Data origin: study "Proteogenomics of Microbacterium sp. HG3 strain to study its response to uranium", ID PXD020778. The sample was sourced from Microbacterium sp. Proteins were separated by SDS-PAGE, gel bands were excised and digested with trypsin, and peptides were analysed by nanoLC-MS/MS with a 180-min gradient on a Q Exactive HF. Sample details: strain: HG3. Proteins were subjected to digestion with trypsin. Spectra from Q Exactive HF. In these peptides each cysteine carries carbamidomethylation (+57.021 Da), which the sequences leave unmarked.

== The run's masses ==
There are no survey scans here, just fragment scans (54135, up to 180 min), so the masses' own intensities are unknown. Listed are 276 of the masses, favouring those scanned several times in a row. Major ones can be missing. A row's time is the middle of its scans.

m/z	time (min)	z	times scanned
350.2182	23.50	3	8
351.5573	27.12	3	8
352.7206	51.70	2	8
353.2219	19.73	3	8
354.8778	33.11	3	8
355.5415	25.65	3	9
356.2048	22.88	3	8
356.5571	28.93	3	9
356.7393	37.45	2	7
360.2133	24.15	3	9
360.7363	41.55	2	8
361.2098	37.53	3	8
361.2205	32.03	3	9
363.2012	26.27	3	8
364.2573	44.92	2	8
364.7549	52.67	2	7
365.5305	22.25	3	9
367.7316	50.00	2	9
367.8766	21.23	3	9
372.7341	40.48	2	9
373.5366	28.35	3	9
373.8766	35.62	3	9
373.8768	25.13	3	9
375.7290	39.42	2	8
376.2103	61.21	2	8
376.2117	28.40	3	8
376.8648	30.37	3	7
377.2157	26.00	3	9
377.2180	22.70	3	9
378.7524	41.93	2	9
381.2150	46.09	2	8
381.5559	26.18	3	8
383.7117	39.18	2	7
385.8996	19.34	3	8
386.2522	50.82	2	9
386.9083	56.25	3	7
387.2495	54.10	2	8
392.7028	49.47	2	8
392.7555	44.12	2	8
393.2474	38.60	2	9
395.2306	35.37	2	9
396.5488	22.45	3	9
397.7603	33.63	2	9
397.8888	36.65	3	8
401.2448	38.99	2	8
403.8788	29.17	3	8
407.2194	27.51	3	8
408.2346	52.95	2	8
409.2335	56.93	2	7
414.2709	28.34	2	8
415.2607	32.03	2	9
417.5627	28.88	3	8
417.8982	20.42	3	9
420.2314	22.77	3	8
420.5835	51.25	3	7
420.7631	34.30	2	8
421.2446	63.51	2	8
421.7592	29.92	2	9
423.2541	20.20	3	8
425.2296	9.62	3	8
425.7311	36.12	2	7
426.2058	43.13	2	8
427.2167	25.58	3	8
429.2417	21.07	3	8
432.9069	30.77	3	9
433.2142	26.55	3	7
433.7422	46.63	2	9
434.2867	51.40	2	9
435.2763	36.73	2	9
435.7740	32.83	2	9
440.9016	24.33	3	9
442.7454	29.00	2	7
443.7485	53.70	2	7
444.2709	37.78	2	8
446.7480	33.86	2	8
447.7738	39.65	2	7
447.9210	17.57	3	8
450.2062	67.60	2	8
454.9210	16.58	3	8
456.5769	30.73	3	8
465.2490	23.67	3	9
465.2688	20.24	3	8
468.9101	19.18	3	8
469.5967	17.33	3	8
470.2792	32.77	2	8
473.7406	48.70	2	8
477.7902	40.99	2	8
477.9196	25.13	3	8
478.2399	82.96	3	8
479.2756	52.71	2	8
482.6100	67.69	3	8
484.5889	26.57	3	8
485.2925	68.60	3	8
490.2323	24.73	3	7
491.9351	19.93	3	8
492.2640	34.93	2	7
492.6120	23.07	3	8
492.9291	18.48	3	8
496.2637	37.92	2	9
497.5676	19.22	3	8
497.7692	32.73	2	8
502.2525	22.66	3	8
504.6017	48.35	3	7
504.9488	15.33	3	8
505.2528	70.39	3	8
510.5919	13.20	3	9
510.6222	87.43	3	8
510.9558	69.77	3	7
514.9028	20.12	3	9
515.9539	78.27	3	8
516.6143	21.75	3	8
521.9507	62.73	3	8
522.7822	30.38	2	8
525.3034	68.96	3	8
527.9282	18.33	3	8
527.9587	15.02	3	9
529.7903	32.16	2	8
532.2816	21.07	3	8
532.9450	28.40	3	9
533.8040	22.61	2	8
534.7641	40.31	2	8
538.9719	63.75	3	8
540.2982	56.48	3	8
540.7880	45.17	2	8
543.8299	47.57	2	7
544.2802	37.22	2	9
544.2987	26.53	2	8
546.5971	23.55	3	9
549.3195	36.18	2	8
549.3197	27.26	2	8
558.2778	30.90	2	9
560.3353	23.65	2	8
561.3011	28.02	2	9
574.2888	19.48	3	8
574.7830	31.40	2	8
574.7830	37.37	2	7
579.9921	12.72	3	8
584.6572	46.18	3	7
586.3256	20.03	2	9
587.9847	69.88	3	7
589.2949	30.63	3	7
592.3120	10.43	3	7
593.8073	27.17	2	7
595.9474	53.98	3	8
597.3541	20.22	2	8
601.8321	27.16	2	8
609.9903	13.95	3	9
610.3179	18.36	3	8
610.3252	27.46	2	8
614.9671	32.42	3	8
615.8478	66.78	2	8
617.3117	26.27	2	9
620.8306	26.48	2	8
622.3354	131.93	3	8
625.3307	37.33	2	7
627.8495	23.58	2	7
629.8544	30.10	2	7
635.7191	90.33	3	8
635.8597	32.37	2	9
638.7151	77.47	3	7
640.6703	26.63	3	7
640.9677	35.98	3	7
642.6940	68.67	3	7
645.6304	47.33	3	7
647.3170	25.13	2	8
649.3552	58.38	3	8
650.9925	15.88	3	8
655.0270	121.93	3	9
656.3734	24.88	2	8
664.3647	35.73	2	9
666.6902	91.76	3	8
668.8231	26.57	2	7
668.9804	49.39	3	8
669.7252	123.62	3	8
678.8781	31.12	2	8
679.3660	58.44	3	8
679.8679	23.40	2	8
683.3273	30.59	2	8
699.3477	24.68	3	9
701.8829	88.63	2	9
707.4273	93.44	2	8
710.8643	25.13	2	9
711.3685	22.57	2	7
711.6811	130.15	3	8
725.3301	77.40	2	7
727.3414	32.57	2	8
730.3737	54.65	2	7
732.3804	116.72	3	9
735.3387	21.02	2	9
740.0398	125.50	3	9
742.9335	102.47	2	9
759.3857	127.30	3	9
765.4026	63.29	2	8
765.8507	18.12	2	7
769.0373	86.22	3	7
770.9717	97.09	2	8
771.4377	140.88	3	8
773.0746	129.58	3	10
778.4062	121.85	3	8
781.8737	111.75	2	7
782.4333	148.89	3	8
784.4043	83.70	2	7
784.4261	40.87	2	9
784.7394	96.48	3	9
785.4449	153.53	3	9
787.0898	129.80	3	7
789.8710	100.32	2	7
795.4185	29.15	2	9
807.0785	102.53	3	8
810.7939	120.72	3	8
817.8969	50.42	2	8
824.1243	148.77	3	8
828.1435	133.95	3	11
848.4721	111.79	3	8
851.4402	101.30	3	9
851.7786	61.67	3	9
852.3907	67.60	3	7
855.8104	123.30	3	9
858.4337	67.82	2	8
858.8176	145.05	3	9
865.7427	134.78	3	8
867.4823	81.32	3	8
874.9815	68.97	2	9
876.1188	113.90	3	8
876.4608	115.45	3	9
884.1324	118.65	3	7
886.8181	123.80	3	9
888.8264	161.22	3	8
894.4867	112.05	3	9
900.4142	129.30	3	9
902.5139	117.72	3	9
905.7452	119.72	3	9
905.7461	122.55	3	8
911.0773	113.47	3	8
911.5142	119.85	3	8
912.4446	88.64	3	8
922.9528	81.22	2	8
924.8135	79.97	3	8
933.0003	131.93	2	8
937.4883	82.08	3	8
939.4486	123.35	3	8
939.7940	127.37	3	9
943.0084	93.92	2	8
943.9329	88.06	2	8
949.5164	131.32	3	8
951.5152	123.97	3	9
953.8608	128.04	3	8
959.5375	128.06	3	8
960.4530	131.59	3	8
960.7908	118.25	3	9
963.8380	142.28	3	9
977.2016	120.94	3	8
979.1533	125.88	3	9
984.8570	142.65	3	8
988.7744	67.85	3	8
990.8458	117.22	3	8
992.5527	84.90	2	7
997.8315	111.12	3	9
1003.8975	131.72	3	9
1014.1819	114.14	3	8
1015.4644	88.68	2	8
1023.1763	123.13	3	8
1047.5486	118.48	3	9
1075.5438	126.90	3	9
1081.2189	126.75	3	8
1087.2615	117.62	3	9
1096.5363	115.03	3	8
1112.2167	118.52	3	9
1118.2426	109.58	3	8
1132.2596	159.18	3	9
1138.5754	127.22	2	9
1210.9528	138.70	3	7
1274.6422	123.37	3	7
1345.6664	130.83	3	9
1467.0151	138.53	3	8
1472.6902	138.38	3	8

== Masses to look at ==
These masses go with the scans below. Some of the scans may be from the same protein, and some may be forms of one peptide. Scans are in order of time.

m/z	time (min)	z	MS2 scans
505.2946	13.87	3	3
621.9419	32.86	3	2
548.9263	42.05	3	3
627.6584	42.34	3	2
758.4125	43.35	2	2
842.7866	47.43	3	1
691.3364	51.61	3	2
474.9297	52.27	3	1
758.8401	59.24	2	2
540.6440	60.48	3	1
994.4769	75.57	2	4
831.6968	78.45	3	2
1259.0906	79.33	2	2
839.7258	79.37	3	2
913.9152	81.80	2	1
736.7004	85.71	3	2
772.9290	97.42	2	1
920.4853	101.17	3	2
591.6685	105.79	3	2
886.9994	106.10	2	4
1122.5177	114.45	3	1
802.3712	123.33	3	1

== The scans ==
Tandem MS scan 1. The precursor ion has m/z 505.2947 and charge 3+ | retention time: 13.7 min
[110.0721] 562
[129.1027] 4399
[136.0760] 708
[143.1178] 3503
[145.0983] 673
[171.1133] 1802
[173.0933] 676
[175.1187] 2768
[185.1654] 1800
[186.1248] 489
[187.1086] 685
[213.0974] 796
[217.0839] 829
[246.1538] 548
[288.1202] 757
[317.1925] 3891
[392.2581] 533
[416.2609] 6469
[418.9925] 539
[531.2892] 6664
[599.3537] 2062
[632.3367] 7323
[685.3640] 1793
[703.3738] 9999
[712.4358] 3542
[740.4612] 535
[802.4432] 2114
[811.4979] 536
Peptide call: AGKKDVLVATDVAAR
Chance of being right: 99%
Fragment annotation:
[110.0721] 562 (unassigned)
[129.1027] 4399 (unassigned)
[136.0760] 708 (unassigned)
[143.1178] 3503 (internal VA-CO)
[145.0983] 673 (internal AT-CO)
[171.1133] 1802 (internal VA)
[173.0933] 676 (internal AT)
[175.1187] 2768 (y1)
[185.1654] 1800 (unassigned)
[186.1248] 489 (internal GK)
[187.1086] 685 (unassigned)
[213.0974] 796 (unassigned)
[217.0839] 829 (internal TD)
[246.1538] 548 (y2)
[288.1202] 757 (internal ATD)
[317.1925] 3891 (y3)
[392.2581] 533 (unassigned)
[416.2609] 6469 (y4)
[418.9925] 539 (unassigned)
[531.2892] 6664 (y5)
[599.3537] 2062 (b6)
[632.3367] 7323 (y6)
[685.3640] 1793 (y7-H2O)
[703.3738] 9999 (y7)
[712.4358] 3542 (b7)
[740.4612] 535 (unassigned)
[802.4432] 2114 (y8)
[811.4979] 536 (b8)

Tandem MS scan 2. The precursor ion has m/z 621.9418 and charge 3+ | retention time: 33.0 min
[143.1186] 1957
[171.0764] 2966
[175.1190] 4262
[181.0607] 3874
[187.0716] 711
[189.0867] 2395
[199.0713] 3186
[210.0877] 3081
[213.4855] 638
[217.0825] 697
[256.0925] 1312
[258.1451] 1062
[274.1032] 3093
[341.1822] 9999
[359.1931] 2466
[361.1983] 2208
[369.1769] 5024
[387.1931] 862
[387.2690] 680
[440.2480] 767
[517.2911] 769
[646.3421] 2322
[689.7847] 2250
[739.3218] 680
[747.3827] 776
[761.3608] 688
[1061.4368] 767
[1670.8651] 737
Peptide call: ESGLVGENSDDDERWR
Chance of being right: 99%
Protein: Glucose-6-phosphate dehydrogenase (zwf, A0ACD4BAP3, Microbacterium maritypicum)
Fragment annotation:
[143.1186] 1957 (unassigned)
[171.0764] 2966 (unassigned)
[175.1190] 4262 (y1)
[181.0607] 3874 (unassigned)
[187.0716] 711 (internal GE)
[189.0867] 2395 (a2)
[199.0713] 3186 (b2-H2O)
[210.0877] 3081 (unassigned)
[213.4855] 638 (unassigned)
[217.0825] 697 (b2)
[256.0925] 1312 (b3-H2O)
[258.1451] 1062 (internal SGL)
[274.1032] 3093 (b3)
[341.1822] 9999 (unassigned)
[359.1931] 2466 (unassigned)
[361.1983] 2208 (y2)
[369.1769] 5024 (b4-H2O)
[387.1931] 862 (unassigned)
[387.2690] 680 (unassigned)
[440.2480] 767 (unassigned)
[517.2911] 769 (unassigned)
[646.3421] 2322 (y4)
[689.7847] 2250 (y11^2)
[739.3218] 680 (y12^2)
[747.3827] 776 (unassigned)
[761.3608] 688 (y5)
[1061.4368] 767 (y8-NH3)
[1670.8651] 737 (unassigned)

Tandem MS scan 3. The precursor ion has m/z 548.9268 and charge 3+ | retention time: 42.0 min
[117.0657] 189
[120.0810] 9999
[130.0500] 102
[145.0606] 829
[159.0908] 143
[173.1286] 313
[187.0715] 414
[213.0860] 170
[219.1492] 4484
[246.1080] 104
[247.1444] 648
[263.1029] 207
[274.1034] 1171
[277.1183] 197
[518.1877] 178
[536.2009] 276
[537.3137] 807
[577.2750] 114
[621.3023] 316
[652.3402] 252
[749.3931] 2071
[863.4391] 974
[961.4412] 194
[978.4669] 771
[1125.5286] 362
Peptide call: FVSGEFDNPDSFRK
Chance of being right: 99%
Protein: Glucose-6-phosphate dehydrogenase (zwf, A0ACD4BAP3, Microbacterium maritypicum)
Fragment annotation:
[117.0657] 189 (internal SG-CO)
[120.0810] 9999 (imm F)
[130.0500] 102 (unassigned)
[145.0606] 829 (internal SG)
[159.0908] 143 (unassigned)
[173.1286] 313 (unassigned)
[187.0715] 414 (internal GE)
[213.0860] 170 (internal PD)
[219.1492] 4484 (a2)
[246.1080] 104 (unassigned)
[247.1444] 648 (b2)
[263.1029] 207 (internal FD)
[274.1034] 1171 (internal SGE)
[277.1183] 197 (internal EF)
[518.1877] 178 (unassigned)
[536.2009] 276 (unassigned)
[537.3137] 807 (y4)
[577.2750] 114 (unassigned)
[621.3023] 316 (unassigned)
[652.3402] 252 (y5)
[749.3931] 2071 (y6)
[863.4391] 974 (y7)
[961.4412] 194 (y8-NH3)
[978.4669] 771 (y8)
[1125.5286] 362 (y9)

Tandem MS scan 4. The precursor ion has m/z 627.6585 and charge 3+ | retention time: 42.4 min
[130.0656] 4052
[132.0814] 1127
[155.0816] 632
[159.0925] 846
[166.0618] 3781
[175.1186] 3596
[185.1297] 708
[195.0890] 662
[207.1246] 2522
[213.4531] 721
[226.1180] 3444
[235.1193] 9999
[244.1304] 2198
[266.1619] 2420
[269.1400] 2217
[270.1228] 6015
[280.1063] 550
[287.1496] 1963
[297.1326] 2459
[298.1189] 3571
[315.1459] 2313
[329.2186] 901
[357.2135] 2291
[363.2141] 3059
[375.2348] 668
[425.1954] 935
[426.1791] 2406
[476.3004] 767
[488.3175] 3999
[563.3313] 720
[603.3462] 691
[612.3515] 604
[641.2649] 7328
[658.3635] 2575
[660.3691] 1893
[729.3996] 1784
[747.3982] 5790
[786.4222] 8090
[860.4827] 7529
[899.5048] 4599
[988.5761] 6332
Peptide call: QWQTDPHKLSGDIISR
Chance of being right: 99%
Fragment annotation:
[130.0656] 4052 (unassigned)
[132.0814] 1127 (unassigned)
[155.0816] 632 (unassigned)
[159.0925] 846 (imm W)
[166.0618] 3781 (unassigned)
[175.1186] 3596 (y1)
[185.1297] 708 (unassigned)
[195.0890] 662 (unassigned)
[207.1246] 2522 (internal PH-CO)
[213.4531] 721 (unassigned)
[226.1180] 3444 (unassigned)
[235.1193] 9999 (internal PH)
[244.1304] 2198 (unassigned)
[266.1619] 2420 (internal HK)
[269.1400] 2217 (unassigned)
[270.1228] 6015 (unassigned)
[280.1063] 550 (unassigned)
[287.1496] 1963 (a2)
[297.1326] 2459 (b2-H2O)
[298.1189] 3571 (b2-NH3)
[315.1459] 2313 (b2)
[329.2186] 901 (internal KLS)
[357.2135] 2291 (unassigned)
[363.2141] 3059 (internal PHK)
[375.2348] 668 (y3)
[425.1954] 935 (b3-H2O)
[426.1791] 2406 (b3-NH3)
[476.3004] 767 (internal PHKL)
[488.3175] 3999 (y4)
[563.3313] 720 (internal PHKLS)
[603.3462] 691 (y5)
[612.3515] 604 (unassigned)
[641.2649] 7328 (b5-H2O)
[658.3635] 2575 (unassigned)
[660.3691] 1893 (y6)
[729.3996] 1784 (unassigned)
[747.3982] 5790 (y7)
[786.4222] 8090 (unassigned)
[860.4827] 7529 (y8)
[899.5048] 4599 (unassigned)
[988.5761] 6332 (y9)

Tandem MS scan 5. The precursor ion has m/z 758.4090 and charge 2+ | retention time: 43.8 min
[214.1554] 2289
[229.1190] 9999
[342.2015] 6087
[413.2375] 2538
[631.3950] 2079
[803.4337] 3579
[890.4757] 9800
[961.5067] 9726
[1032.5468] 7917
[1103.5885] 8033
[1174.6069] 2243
Peptide call: DLLAAAASGDASAVRK
Chance of being right: 99%
Fragment annotation:
[214.1554] 2289 (unassigned)
[229.1190] 9999 (b2)
[342.2015] 6087 (b3)
[413.2375] 2538 (b4)
[631.3950] 2079 (y6)
[803.4337] 3579 (y8)
[890.4757] 9800 (y9)
[961.5067] 9726 (y10)
[1032.5468] 7917 (y11)
[1103.5885] 8033 (y12)
[1174.6069] 2243 (y13)

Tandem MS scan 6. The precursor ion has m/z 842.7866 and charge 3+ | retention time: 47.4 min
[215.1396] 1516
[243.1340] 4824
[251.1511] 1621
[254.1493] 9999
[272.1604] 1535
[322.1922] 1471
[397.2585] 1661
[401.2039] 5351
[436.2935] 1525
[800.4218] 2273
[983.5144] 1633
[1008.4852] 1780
Peptide call: GTLEYNSSRPPIKVDDATLAHLK via the M+1 peak
Chance of being right: 60%
Fragment annotation:
[215.1396] 1516 (internal TL)
[243.1340] 4824 (internal LE)
[251.1511] 1621 (internal HL)
[254.1493] 9999 (b3-H2O)
[272.1604] 1535 (b3)
[322.1922] 1471 (unassigned)
[397.2585] 1661 (y3)
[401.2039] 5351 (b4)
[436.2935] 1525 (internal PPIK)
[800.4218] 2273 (unassigned)
[983.5144] 1633 (y9)
[1008.4852] 1780 (b9)

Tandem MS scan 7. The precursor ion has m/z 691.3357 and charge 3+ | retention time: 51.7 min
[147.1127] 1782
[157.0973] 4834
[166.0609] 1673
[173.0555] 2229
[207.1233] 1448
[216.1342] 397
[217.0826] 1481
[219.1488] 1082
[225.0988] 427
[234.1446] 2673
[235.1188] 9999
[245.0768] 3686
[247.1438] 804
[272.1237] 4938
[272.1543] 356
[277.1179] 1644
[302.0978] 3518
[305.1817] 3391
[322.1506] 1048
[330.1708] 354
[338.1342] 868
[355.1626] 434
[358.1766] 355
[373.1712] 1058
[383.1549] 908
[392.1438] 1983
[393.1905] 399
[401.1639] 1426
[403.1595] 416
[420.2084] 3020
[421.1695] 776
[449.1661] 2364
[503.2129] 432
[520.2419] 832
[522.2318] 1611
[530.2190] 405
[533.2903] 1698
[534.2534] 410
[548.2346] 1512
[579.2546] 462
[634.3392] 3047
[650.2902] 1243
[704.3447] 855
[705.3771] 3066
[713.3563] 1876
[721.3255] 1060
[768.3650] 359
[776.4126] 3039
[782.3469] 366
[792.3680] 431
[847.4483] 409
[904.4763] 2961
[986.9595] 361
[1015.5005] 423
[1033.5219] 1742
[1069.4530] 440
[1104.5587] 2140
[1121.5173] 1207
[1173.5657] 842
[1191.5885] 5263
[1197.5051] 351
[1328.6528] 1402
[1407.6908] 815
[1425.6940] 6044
Peptide call: VGDEFVPHSAEGAAATLDASK
Chance of being right: 99%
Fragment annotation:
[147.1127] 1782 (y1)
[157.0973] 4834 (b2)
[166.0609] 1673 (unassigned)
[173.0555] 2229 (internal GD)
[207.1233] 1448 (internal PH-CO)
[216.1342] 397 (y2-H2O)
[217.0826] 1481 (internal DE-CO)
[219.1488] 1082 (internal FV-CO)
[225.0988] 427 (internal HS)
[234.1446] 2673 (y2)
[235.1188] 9999 (internal PH)
[245.0768] 3686 (internal DE)
[247.1438] 804 (internal FV)
[272.1237] 4938 (b3)
[272.1543] 356 (unassigned)
[277.1179] 1644 (internal EF)
[302.0978] 3518 (internal GDE)
[305.1817] 3391 (y3)
[322.1506] 1048 (internal PHS)
[330.1708] 354 (unassigned)
[338.1342] 868 (unassigned)
[355.1626] 434 (unassigned)
[358.1766] 355 (unassigned)
[373.1712] 1058 (a4)
[383.1549] 908 (b4-H2O)
[392.1438] 1983 (internal DEF)
[393.1905] 399 (internal PHSA)
[401.1639] 1426 (b4)
[403.1595] 416 (unassigned)
[420.2084] 3020 (y4)
[421.1695] 776 (unassigned)
[449.1661] 2364 (internal GDEF)
[503.2129] 432 (unassigned)
[520.2419] 832 (b10^2)
[522.2318] 1611 (internal PHSAE)
[530.2190] 405 (b5-H2O)
[533.2903] 1698 (y5)
[534.2534] 410 (unassigned)
[548.2346] 1512 (b5)
[579.2546] 462 (internal PHSAEG)
[634.3392] 3047 (y6)
[650.2902] 1243 (unassigned)
[704.3447] 855 (y15-H2O^2)
[705.3771] 3066 (y7)
[713.3563] 1876 (y15^2)
[721.3255] 1060 (unassigned)
[768.3650] 359 (unassigned)
[776.4126] 3039 (y8)
[782.3469] 366 (unassigned)
[792.3680] 431 (unassigned)
[847.4483] 409 (y9)
[904.4763] 2961 (y10)
[986.9595] 361 (y20^2)
[1015.5005] 423 (y11-H2O)
[1033.5219] 1742 (y11)
[1069.4530] 440 (unassigned)
[1104.5587] 2140 (y12)
[1121.5173] 1207 (unassigned)
[1173.5657] 842 (y13-H2O)
[1191.5885] 5263 (y13)
[1197.5051] 351 (unassigned)
[1328.6528] 1402 (y14)
[1407.6908] 815 (y15-H2O)
[1425.6940] 6044 (y15)

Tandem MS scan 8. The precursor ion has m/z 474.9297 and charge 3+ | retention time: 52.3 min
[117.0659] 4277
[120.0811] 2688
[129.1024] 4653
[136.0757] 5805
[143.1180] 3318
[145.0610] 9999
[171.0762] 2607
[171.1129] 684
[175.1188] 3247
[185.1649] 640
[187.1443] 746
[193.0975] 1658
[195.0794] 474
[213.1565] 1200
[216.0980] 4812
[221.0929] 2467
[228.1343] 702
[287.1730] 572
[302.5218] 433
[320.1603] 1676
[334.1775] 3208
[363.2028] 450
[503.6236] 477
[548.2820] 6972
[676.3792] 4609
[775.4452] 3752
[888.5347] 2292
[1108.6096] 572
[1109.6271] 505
Peptide call: SGAVGYLVKPFER
Chance of being right: 99%
Protein: Transcriptional regulatory protein (F6W70_06455, A0AAD3ZZX8, Microbacterium maritypicum)
Fragment annotation:
[117.0659] 4277 (a2)
[120.0811] 2688 (imm F)
[129.1024] 4653 (unassigned)
[136.0757] 5805 (imm Y)
[143.1180] 3318 (internal AV-CO)
[145.0610] 9999 (b2)
[171.0762] 2607 (unassigned)
[171.1129] 684 (internal AV)
[175.1188] 3247 (y1)
[185.1649] 640 (unassigned)
[187.1443] 746 (unassigned)
[193.0975] 1658 (internal GY-CO)
[195.0794] 474 (unassigned)
[213.1565] 1200 (unassigned)
[216.0980] 4812 (b3)
[221.0929] 2467 (internal GY)
[228.1343] 702 (internal GAV)
[287.1730] 572 (unassigned)
[302.5218] 433 (unassigned)
[320.1603] 1676 (internal VGY)
[334.1775] 3208 (internal GYL)
[363.2028] 450 (unassigned)
[503.6236] 477 (unassigned)
[548.2820] 6972 (y4)
[676.3792] 4609 (y5)
[775.4452] 3752 (y6)
[888.5347] 2292 (y7)
[1108.6096] 572 (y9)
[1109.6271] 505 (unassigned)

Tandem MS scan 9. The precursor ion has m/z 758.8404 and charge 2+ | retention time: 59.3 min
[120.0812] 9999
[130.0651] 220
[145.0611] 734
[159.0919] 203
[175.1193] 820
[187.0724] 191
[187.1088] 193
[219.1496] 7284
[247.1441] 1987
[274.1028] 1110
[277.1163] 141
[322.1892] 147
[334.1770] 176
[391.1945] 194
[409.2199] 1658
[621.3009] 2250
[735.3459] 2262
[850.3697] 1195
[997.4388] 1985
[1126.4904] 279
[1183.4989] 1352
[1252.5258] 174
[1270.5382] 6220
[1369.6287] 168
Relative to scan 3, the neutral mass is about 128.09 Da lighter. Recurring here: that scan's b2. Shifted by that mass: that scan's y4 to 409.2199 (y3 here), y6 to 621.3009 (y5 here), y7 to 735.3459 (y6 here), y8 to 850.3697 (y7 here), y9 to 997.4388 (y8 here).
Peptide call: FVSGEFDNPDSFR
Chance of being right: 99%
Protein: Glucose-6-phosphate dehydrogenase (zwf, A0ACD4BAP3, Microbacterium maritypicum)
Fragment annotation:
[120.0812] 9999 (imm F)
[130.0651] 220 (unassigned)
[145.0611] 734 (internal SG)
[159.0919] 203 (unassigned)
[175.1193] 820 (y1)
[187.0724] 191 (internal GE)
[187.1088] 193 (internal VS)
[219.1496] 7284 (a2)
[247.1441] 1987 (b2)
[274.1028] 1110 (internal SGE)
[277.1163] 141 (internal EF)
[322.1892] 147 (y2)
[334.1770] 176 (b3)
[391.1945] 194 (b4)
[409.2199] 1658 (y3)
[621.3009] 2250 (y5)
[735.3459] 2262 (y6)
[850.3697] 1195 (y7)
[997.4388] 1985 (y8)
[1126.4904] 279 (y9)
[1183.4989] 1352 (y10)
[1252.5258] 174 (y11-H2O)
[1270.5382] 6220 (y11)
[1369.6287] 168 (unassigned)

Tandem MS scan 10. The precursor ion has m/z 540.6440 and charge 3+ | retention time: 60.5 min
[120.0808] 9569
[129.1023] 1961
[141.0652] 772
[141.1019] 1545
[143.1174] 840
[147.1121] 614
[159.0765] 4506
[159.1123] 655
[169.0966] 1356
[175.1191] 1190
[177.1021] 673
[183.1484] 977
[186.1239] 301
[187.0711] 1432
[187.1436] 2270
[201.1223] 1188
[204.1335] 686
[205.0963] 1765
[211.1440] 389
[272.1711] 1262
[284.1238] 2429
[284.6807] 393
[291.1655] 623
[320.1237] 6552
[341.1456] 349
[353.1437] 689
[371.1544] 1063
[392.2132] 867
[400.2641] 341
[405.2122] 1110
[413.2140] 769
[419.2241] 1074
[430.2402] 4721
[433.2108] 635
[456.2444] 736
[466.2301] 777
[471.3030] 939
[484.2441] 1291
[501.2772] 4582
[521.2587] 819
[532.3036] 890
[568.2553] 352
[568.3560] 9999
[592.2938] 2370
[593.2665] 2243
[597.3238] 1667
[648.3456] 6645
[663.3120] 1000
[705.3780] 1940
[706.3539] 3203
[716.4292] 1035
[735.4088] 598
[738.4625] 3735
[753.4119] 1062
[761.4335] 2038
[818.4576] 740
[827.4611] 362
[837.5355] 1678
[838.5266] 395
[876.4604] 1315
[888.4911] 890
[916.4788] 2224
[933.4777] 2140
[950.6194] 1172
Peptide call: DAPADSILVGIPAKPR
Chance of being right: 99%
Fragment annotation:
[120.0808] 9569 (unassigned)
[129.1023] 1961 (unassigned)
[141.0652] 772 (unassigned)
[141.1019] 1545 (unassigned)
[143.1174] 840 (unassigned)
[147.1121] 614 (unassigned)
[159.0765] 4506 (a2)
[159.1123] 655 (unassigned)
[169.0966] 1356 (unassigned)
[175.1191] 1190 (y1)
[177.1021] 673 (unassigned)
[183.1484] 977 (unassigned)
[186.1239] 301 (unassigned)
[187.0711] 1432 (b2)
[187.1436] 2270 (unassigned)
[201.1223] 1188 (unassigned)
[204.1335] 686 (unassigned)
[205.0963] 1765 (unassigned)
[211.1440] 389 (unassigned)
[272.1711] 1262 (y2)
[284.1238] 2429 (b3)
[284.6807] 393 (y5^2)
[291.1655] 623 (unassigned)
[320.1237] 6552 (unassigned)
[341.1456] 349 (unassigned)
[353.1437] 689 (unassigned)
[371.1544] 1063 (internal PADS)
[392.2132] 867 (unassigned)
[400.2641] 341 (y3)
[405.2122] 1110 (unassigned)
[413.2140] 769 (unassigned)
[419.2241] 1074 (unassigned)
[430.2402] 4721 (unassigned)
[433.2108] 635 (unassigned)
[456.2444] 736 (unassigned)
[466.2301] 777 (unassigned)
[471.3030] 939 (y4)
[484.2441] 1291 (unassigned)
[501.2772] 4582 (unassigned)
[521.2587] 819 (unassigned)
[532.3036] 890 (unassigned)
[568.2553] 352 (unassigned)
[568.3560] 9999 (y5)
[592.2938] 2370 (unassigned)
[593.2665] 2243 (unassigned)
[597.3238] 1667 (internal PADSIL)
[648.3456] 6645 (unassigned)
[663.3120] 1000 (unassigned)
[705.3780] 1940 (unassigned)
[706.3539] 3203 (unassigned)
[716.4292] 1035 (unassigned)
[735.4088] 598 (unassigned)
[738.4625] 3735 (y7)
[753.4119] 1062 (unassigned)
[761.4335] 2038 (unassigned)
[818.4576] 740 (unassigned)
[827.4611] 362 (unassigned)
[837.5355] 1678 (y8)
[838.5266] 395 (unassigned)
[876.4604] 1315 (unassigned)
[888.4911] 890 (unassigned)
[916.4788] 2224 (unassigned)
[933.4777] 2140 (unassigned)
[950.6194] 1172 (y9)
Further peaks fit a co-eluting peptide: SFRSDLPLLAETSGK [z=3] - y1 147.1121, y2 204.1335, y3 291.1655, y4 392.2132, y5 521.2587, y6 592.2938, b5 593.2665, y7 705.3780, b6 706.3539, y8 818.4576

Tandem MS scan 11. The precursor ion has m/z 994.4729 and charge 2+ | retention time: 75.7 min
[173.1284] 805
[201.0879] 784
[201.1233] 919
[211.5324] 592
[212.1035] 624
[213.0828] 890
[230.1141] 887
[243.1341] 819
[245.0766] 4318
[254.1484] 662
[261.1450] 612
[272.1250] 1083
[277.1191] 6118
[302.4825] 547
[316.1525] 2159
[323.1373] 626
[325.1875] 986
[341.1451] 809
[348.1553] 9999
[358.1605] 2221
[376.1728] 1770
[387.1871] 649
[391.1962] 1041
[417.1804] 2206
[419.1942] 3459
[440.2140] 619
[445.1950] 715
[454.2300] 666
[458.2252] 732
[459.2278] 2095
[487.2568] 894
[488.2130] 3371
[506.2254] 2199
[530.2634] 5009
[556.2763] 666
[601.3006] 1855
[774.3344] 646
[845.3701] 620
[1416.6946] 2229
Peptide call: none found

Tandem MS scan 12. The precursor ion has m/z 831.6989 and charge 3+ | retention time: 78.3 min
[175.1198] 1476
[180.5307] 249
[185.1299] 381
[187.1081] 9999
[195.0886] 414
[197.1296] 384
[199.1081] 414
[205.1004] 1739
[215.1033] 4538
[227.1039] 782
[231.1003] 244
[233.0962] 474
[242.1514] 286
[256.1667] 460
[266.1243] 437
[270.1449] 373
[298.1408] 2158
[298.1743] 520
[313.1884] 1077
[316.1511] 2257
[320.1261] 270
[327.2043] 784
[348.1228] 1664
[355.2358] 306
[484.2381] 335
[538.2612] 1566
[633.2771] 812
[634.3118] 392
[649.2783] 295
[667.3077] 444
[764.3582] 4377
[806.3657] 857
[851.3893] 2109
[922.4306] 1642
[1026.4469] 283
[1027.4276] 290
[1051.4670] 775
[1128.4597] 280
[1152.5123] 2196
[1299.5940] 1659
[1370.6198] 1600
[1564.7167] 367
Peptide call: DVTMDFGYGHAFTEASPEAYER
Chance of being right: 90%
Protein: Glucose-6-phosphate dehydrogenase (zwf, A0ACD4BAP3, Microbacterium maritypicum)
Fragment annotation:
[175.1198] 1476 (y1)
[180.5307] 249 (unassigned)
[185.1299] 381 (unassigned)
[187.1081] 9999 (a2)
[195.0886] 414 (internal GH)
[197.1296] 384 (unassigned)
[199.1081] 414 (internal PE-CO)
[205.1004] 1739 (internal TM-CO)
[215.1033] 4538 (b2)
[227.1039] 782 (internal PE)
[231.1003] 244 (internal TE)
[233.0962] 474 (internal TM)
[242.1514] 286 (unassigned)
[256.1667] 460 (unassigned)
[266.1243] 437 (internal GHA)
[270.1449] 373 (unassigned)
[298.1408] 2158 (b3-H2O)
[298.1743] 520 (unassigned)
[313.1884] 1077 (unassigned)
[316.1511] 2257 (b3)
[320.1261] 270 (internal DFG)
[327.2043] 784 (unassigned)
[348.1228] 1664 (internal TMD)
[355.2358] 306 (unassigned)
[484.2381] 335 (unassigned)
[538.2612] 1566 (y4)
[633.2771] 812 (unassigned)
[634.3118] 392 (unassigned)
[649.2783] 295 (unassigned)
[667.3077] 444 (y5)
[764.3582] 4377 (y6)
[806.3657] 857 (unassigned)
[851.3893] 2109 (y7)
[922.4306] 1642 (y8)
[1026.4469] 283 (unassigned)
[1027.4276] 290 (unassigned)
[1051.4670] 775 (y9)
[1128.4597] 280 (unassigned)
[1152.5123] 2196 (y10)
[1299.5940] 1659 (y11)
[1370.6198] 1600 (y12)
[1564.7167] 367 (y14)

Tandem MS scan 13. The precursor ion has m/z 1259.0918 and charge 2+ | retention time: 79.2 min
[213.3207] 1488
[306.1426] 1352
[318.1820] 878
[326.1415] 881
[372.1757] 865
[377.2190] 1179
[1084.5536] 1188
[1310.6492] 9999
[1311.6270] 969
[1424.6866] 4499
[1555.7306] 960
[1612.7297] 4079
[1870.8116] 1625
Peptide call: VTGFLEEEGMNPESTTETYAAIK
Chance of being right: 90%
Protein: Glucose-6-phosphate dehydrogenase (zwf, A0ACD4BAP3, Microbacterium maritypicum)
Fragment annotation:
[213.3207] 1488 (unassigned)
[306.1426] 1352 (internal TGF)
[318.1820] 878 (internal GFL)
[326.1415] 881 (unassigned)
[372.1757] 865 (internal LEE)
[377.2190] 1179 (unassigned)
[1084.5536] 1188 (y10)
[1310.6492] 9999 (y12)
[1311.6270] 969 (unassigned)
[1424.6866] 4499 (y13)
[1555.7306] 960 (y14)
[1612.7297] 4079 (y15)
[1870.8116] 1625 (y17)

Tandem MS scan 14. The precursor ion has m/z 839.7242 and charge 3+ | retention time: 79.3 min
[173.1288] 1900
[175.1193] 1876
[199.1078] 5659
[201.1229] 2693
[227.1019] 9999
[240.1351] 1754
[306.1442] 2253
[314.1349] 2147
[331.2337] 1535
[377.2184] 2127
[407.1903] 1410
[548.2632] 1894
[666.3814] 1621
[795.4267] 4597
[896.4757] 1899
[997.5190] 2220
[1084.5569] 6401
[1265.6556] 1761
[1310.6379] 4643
Peptide call: VTGFLEEEGMNPESTTETYAAIK
Chance of being right: 90%
Protein: Glucose-6-phosphate dehydrogenase (zwf, A0ACD4BAP3, Microbacterium maritypicum)
Fragment annotation:
[173.1288] 1900 (a2)
[175.1193] 1876 (unassigned)
[199.1078] 5659 (internal PE-CO)
[201.1229] 2693 (b2)
[227.1019] 9999 (internal PE)
[240.1351] 1754 (b3-H2O)
[306.1442] 2253 (internal TGF)
[314.1349] 2147 (internal PES)
[331.2337] 1535 (y3)
[377.2184] 2127 (unassigned)
[407.1903] 1410 (internal TYAA)
[548.2632] 1894 (unassigned)
[666.3814] 1621 (y6)
[795.4267] 4597 (y7)
[896.4757] 1899 (y8)
[997.5190] 2220 (y9)
[1084.5569] 6401 (y10)
[1265.6556] 1761 (unassigned)
[1310.6379] 4643 (y12)

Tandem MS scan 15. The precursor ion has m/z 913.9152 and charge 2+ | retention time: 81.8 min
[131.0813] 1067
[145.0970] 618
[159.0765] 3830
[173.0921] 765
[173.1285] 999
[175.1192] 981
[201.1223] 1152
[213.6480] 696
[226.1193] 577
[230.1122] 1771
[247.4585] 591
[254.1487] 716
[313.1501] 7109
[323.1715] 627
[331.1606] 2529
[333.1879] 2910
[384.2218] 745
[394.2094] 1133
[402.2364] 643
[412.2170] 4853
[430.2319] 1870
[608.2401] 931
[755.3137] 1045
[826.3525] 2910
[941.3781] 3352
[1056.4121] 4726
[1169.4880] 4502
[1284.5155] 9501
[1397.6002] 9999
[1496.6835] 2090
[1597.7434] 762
Peptide call: SAATVIDLDDAFCDSAR
Chance of being right: 99%
Fragment annotation:
[131.0813] 1067 (a2)
[145.0970] 618 (internal AT-CO)
[159.0765] 3830 (b2)
[173.0921] 765 (internal AT)
[173.1285] 999 (internal TV-CO)
[175.1192] 981 (y1)
[201.1223] 1152 (internal TV)
[213.6480] 696 (unassigned)
[226.1193] 577 (unassigned)
[230.1122] 1771 (b3)
[247.4585] 591 (unassigned)
[254.1487] 716 (unassigned)
[313.1501] 7109 (b4-H2O)
[323.1715] 627 (unassigned)
[331.1606] 2529 (b4)
[333.1879] 2910 (y3)
[384.2218] 745 (unassigned)
[394.2094] 1133 (unassigned)
[402.2364] 643 (a5)
[412.2170] 4853 (b5-H2O)
[430.2319] 1870 (b5)
[608.2401] 931 (y5)
[755.3137] 1045 (y6)
[826.3525] 2910 (y7)
[941.3781] 3352 (y8)
[1056.4121] 4726 (y9)
[1169.4880] 4502 (y10)
[1284.5155] 9501 (y11)
[1397.6002] 9999 (y12)
[1496.6835] 2090 (unassigned)
[1597.7434] 762 (unassigned)

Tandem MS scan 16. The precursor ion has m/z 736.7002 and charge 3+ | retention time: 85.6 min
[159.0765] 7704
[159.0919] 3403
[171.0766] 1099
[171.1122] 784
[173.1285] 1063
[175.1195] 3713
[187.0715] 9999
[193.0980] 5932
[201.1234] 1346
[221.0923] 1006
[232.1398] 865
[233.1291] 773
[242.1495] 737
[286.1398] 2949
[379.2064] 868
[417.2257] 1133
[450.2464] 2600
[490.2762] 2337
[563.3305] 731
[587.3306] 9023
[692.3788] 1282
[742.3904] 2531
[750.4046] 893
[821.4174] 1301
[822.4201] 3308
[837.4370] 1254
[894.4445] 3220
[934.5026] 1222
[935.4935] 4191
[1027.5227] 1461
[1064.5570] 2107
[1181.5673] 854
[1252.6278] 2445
Peptide call: DAVPYRPLDWTGSYPPAFR
Chance of being right: 99%
Fragment annotation:
[159.0765] 7704 (a2)
[159.0919] 3403 (imm W)
[171.0766] 1099 (unassigned)
[171.1122] 784 (internal AV)
[173.1285] 1063 (unassigned)
[175.1195] 3713 (y1)
[187.0715] 9999 (b2)
[193.0980] 5932 (unassigned)
[201.1234] 1346 (unassigned)
[221.0923] 1006 (unassigned)
[232.1398] 865 (unassigned)
[233.1291] 773 (unassigned)
[242.1495] 737 (unassigned)
[286.1398] 2949 (b3)
[379.2064] 868 (unassigned)
[417.2257] 1133 (internal PYR)
[450.2464] 2600 (unassigned)
[490.2762] 2337 (y4)
[563.3305] 731 (unassigned)
[587.3306] 9023 (y5)
[692.3788] 1282 (unassigned)
[742.3904] 2531 (internal PYRPLD)
[750.4046] 893 (y6)
[821.4174] 1301 (unassigned)
[822.4201] 3308 (unassigned)
[837.4370] 1254 (y7)
[894.4445] 3220 (y8)
[934.5026] 1222 (unassigned)
[935.4935] 4191 (unassigned)
[1027.5227] 1461 (b9)
[1064.5570] 2107 (unassigned)
[1181.5673] 854 (y10)
[1252.6278] 2445 (unassigned)

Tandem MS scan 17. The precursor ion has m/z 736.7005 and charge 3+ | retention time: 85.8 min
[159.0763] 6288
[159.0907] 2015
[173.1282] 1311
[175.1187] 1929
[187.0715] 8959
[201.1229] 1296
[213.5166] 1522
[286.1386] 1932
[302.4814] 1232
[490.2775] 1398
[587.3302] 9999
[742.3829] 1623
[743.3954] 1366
The same precursor as scan 16 and at about the same time. The peaks in common include scan 16's b2, b3, y1, y4 and y5.
Peptide call: DAVPYRPLDWTGSYPPAFR
Chance of being right: 90%
Fragment annotation:
[159.0763] 6288 (a2)
[159.0907] 2015 (imm W)
[173.1282] 1311 (unassigned)
[175.1187] 1929 (y1)
[187.0715] 8959 (b2)
[201.1229] 1296 (unassigned)
[213.5166] 1522 (unassigned)
[286.1386] 1932 (b3)
[302.4814] 1232 (unassigned)
[490.2775] 1398 (y4)
[587.3302] 9999 (y5)
[742.3829] 1623 (unassigned)
[743.3954] 1366 (unassigned)

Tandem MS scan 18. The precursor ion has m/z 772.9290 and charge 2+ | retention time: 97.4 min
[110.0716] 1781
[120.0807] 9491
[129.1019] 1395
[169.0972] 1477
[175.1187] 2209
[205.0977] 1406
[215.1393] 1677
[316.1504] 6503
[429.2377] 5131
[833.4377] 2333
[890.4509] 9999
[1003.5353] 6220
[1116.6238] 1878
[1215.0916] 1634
Peptide call: TDVLILGGTGWLSGR
Chance of being right: 90%
Fragment annotation:
[110.0716] 1781 (unassigned)
[120.0807] 9491 (unassigned)
[129.1019] 1395 (unassigned)
[169.0972] 1477 (unassigned)
[175.1187] 2209 (y1)
[205.0977] 1406 (unassigned)
[215.1393] 1677 (unassigned)
[316.1504] 6503 (b3)
[429.2377] 5131 (b4)
[833.4377] 2333 (y8)
[890.4509] 9999 (y9)
[1003.5353] 6220 (y10)
[1116.6238] 1878 (y11)
[1215.0916] 1634 (unassigned)

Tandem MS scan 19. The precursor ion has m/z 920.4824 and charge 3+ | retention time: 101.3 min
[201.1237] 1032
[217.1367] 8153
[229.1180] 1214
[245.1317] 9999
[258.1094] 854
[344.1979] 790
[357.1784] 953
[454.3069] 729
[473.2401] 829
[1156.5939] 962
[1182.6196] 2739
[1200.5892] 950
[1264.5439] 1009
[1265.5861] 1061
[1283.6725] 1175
Peptide call: LMVEQTFIGATALLDASGEAPAELRR
Chance of being right: 60%
Fragment annotation:
[201.1237] 1032 (internal VE-CO)
[217.1367] 8153 (a2)
[229.1180] 1214 (internal VE)
[245.1317] 9999 (b2)
[258.1094] 854 (internal EQ)
[344.1979] 790 (b3)
[357.1784] 953 (internal VEQ)
[454.3069] 729 (unassigned)
[473.2401] 829 (b4)
[1156.5939] 962 (y11)
[1182.6196] 2739 (unassigned)
[1200.5892] 950 (unassigned)
[1264.5439] 1009 (unassigned)
[1265.5861] 1061 (unassigned)
[1283.6725] 1175 (unassigned)

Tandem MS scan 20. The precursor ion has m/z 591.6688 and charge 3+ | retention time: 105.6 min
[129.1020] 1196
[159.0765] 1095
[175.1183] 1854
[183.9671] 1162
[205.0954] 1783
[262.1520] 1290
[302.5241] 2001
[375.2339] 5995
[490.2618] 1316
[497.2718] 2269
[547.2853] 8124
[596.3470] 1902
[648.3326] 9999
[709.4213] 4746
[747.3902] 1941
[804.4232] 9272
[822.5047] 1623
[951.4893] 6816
Peptide call: IAGPSALVIFGVTGDLSR
Chance of being right: 99%
Protein: Glucose-6-phosphate dehydrogenase (zwf, A0ACD4BAP3, Microbacterium maritypicum)
Fragment annotation:
[129.1020] 1196 (unassigned)
[159.0765] 1095 (internal SA)
[175.1183] 1854 (y1)
[183.9671] 1162 (unassigned)
[205.0954] 1783 (internal FG)
[262.1520] 1290 (y2)
[302.5241] 2001 (unassigned)
[375.2339] 5995 (y3)
[490.2618] 1316 (y4)
[497.2718] 2269 (b6)
[547.2853] 8124 (y5)
[596.3470] 1902 (unassigned)
[648.3326] 9999 (y6)
[709.4213] 4746 (b8)
[747.3902] 1941 (y7)
[804.4232] 9272 (y8)
[822.5047] 1623 (b9)
[951.4893] 6816 (y9)

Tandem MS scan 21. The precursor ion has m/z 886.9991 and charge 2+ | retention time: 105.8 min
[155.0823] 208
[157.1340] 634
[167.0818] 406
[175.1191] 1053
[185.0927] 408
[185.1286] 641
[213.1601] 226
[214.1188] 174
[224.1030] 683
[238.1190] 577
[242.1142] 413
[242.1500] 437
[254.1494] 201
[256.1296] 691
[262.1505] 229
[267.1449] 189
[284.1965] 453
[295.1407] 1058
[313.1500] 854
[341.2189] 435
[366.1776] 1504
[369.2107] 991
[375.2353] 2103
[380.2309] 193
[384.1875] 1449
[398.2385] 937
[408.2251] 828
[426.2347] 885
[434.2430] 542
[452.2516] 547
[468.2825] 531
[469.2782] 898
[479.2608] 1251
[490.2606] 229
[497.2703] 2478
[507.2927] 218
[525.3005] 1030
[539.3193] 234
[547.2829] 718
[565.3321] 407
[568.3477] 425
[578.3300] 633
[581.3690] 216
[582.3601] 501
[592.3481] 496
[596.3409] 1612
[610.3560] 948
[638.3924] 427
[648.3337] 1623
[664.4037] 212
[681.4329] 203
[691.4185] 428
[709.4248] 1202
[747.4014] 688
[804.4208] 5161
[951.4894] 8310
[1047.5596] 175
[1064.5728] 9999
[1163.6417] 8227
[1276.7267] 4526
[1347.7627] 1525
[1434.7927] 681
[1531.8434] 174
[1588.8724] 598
The same neutral mass as scan 20, in a different charge state and at about the same time. Recurring here: that scan's y2, y3, y4, y5, y6, y7, y8 and y9.
Peptide call: IAGPSALVIFGVTGDLSR
Chance of being right: 99%
Protein: Glucose-6-phosphate dehydrogenase (zwf, A0ACD4BAP3, Microbacterium maritypicum)
Fragment annotation:
[155.0823] 208 (internal GP)
[157.1340] 634 (a2)
[167.0818] 406 (internal PS-H2O)
[175.1191] 1053 (y1)
[185.0927] 408 (internal PS)
[185.1286] 641 (b2)
[213.1601] 226 (internal LV)
[214.1188] 174 (unassigned)
[224.1030] 683 (internal GPS-H2O)
[238.1190] 577 (internal PSA-H2O)
[242.1142] 413 (internal GPS)
[242.1500] 437 (b3)
[254.1494] 201 (unassigned)
[256.1296] 691 (internal PSA)
[262.1505] 229 (y2)
[267.1449] 189 (unassigned)
[284.1965] 453 (internal ALV)
[295.1407] 1058 (unassigned)
[313.1500] 854 (internal AGPS)
[341.2189] 435 (unassigned)
[366.1776] 1504 (unassigned)
[369.2107] 991 (internal PSAL)
[375.2353] 2103 (y3)
[380.2309] 193 (unassigned)
[384.1875] 1449 (unassigned)
[398.2385] 937 (a5)
[408.2251] 828 (b5-H2O)
[426.2347] 885 (b5)
[434.2430] 542 (unassigned)
[452.2516] 547 (unassigned)
[468.2825] 531 (internal PSALV)
[469.2782] 898 (a6)
[479.2608] 1251 (b6-H2O)
[490.2606] 229 (y4)
[497.2703] 2478 (b6)
[507.2927] 218 (unassigned)
[525.3005] 1030 (unassigned)
[539.3193] 234 (unassigned)
[547.2829] 718 (y5)
[565.3321] 407 (unassigned)
[568.3477] 425 (unassigned)
[578.3300] 633 (unassigned)
[581.3690] 216 (internal PSALVI)
[582.3601] 501 (a7)
[592.3481] 496 (b7-H2O)
[596.3409] 1612 (unassigned)
[610.3560] 948 (b7)
[638.3924] 427 (unassigned)
[648.3337] 1623 (y6)
[664.4037] 212 (unassigned)
[681.4329] 203 (a8)
[691.4185] 428 (b8-H2O)
[709.4248] 1202 (b8)
[747.4014] 688 (y7)
[804.4208] 5161 (y8)
[951.4894] 8310 (y9)
[1047.5596] 175 (unassigned)
[1064.5728] 9999 (y10)
[1163.6417] 8227 (y11)
[1276.7267] 4526 (y12)
[1347.7627] 1525 (y13)
[1434.7927] 681 (y14)
[1531.8434] 174 (y15)
[1588.8724] 598 (y16)

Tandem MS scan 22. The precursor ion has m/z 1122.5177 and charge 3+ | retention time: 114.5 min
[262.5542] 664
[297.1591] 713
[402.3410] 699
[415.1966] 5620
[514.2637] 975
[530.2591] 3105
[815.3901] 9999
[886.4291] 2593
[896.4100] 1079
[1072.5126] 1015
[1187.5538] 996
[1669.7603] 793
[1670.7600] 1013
Peptide call: DLWVPAQDALNADGETPAWQDWAPSTPEER
Chance of being right: 90%
Fragment annotation:
[262.5542] 664 (unassigned)
[297.1591] 713 (unassigned)
[402.3410] 699 (unassigned)
[415.1966] 5620 (b3)
[514.2637] 975 (b4)
[530.2591] 3105 (y4)
[815.3901] 9999 (y7)
[886.4291] 2593 (y8)
[896.4100] 1079 (unassigned)
[1072.5126] 1015 (y9)
[1187.5538] 996 (y10)
[1669.7603] 793 (y14)
[1670.7600] 1013 (y14 M+1)

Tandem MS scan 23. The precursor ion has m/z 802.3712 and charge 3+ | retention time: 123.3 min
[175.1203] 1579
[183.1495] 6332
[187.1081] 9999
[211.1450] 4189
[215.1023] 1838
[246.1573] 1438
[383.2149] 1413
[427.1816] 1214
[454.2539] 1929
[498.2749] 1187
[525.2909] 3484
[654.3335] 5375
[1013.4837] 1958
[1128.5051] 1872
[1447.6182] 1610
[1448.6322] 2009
Peptide call: DVDPLFGTLGDFDDMLEAAHAR
Chance of being right: 99%
Fragment annotation:
[175.1203] 1579 (y1)
[183.1495] 6332 (internal PL-CO)
[187.1081] 9999 (a2)
[211.1450] 4189 (internal PL)
[215.1023] 1838 (b2)
[246.1573] 1438 (y2)
[383.2149] 1413 (y3)
[427.1816] 1214 (b4)
[454.2539] 1929 (y4)
[498.2749] 1187 (unassigned)
[525.2909] 3484 (y5)
[654.3335] 5375 (y6)
[1013.4837] 1958 (y9)
[1128.5051] 1872 (y10)
[1447.6182] 1610 (y13)
[1448.6322] 2009 (y13 M+1)

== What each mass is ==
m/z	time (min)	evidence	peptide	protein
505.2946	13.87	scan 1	AGKKDVLVATDVAAR	-
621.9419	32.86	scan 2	ESGLVGENSDDDERWR	zwf
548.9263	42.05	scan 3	FVSGEFDNPDSFRK	zwf
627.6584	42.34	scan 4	QWQTDPHKLSGDIISR	-
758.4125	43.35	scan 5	DLLAAAASGDASAVRK	-
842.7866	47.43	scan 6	GTLEYNSSRPPIKVDDATLAHLK via the M+1 peak (uncertain)	-
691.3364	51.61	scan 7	VGDEFVPHSAEGAAATLDASK	-
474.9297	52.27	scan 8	SGAVGYLVKPFER	Transcriptional regulatory protein (A0AAD3ZZX8)
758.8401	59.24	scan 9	FVSGEFDNPDSFR	zwf
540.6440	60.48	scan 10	DAPADSILVGIPAKPR	-
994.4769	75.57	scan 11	unknown	-
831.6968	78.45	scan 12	DVTMDFGYGHAFTEASPEAYER	zwf
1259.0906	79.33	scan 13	VTGFLEEEGMNPESTTETYAAIK	zwf
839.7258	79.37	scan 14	VTGFLEEEGMNPESTTETYAAIK	zwf
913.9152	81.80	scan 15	SAATVIDLDDAFCDSAR	-
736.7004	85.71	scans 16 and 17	DAVPYRPLDWTGSYPPAFR	-
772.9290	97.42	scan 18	TDVLILGGTGWLSGR	-
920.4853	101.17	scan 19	LMVEQTFIGATALLDASGEAPAELRR (uncertain)	-
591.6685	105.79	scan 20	IAGPSALVIFGVTGDLSR	zwf
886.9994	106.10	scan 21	IAGPSALVIFGVTGDLSR	zwf
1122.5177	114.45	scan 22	DLWVPAQDALNADGETPAWQDWAPSTPEER	-
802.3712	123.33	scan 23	DVDPLFGTLGDFDDMLEAAHAR	-

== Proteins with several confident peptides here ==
- Scans 2, 3, 9, 12, 13, 14, 20 and 21: 6 peptides of Glucose-6-phosphate dehydrogenase (zwf, A0ACD4BAP3, Microbacterium maritypicum). These scans cover residues 23-40, 105-118, 156-171, 326-348 and 428-449 of its 516 residues.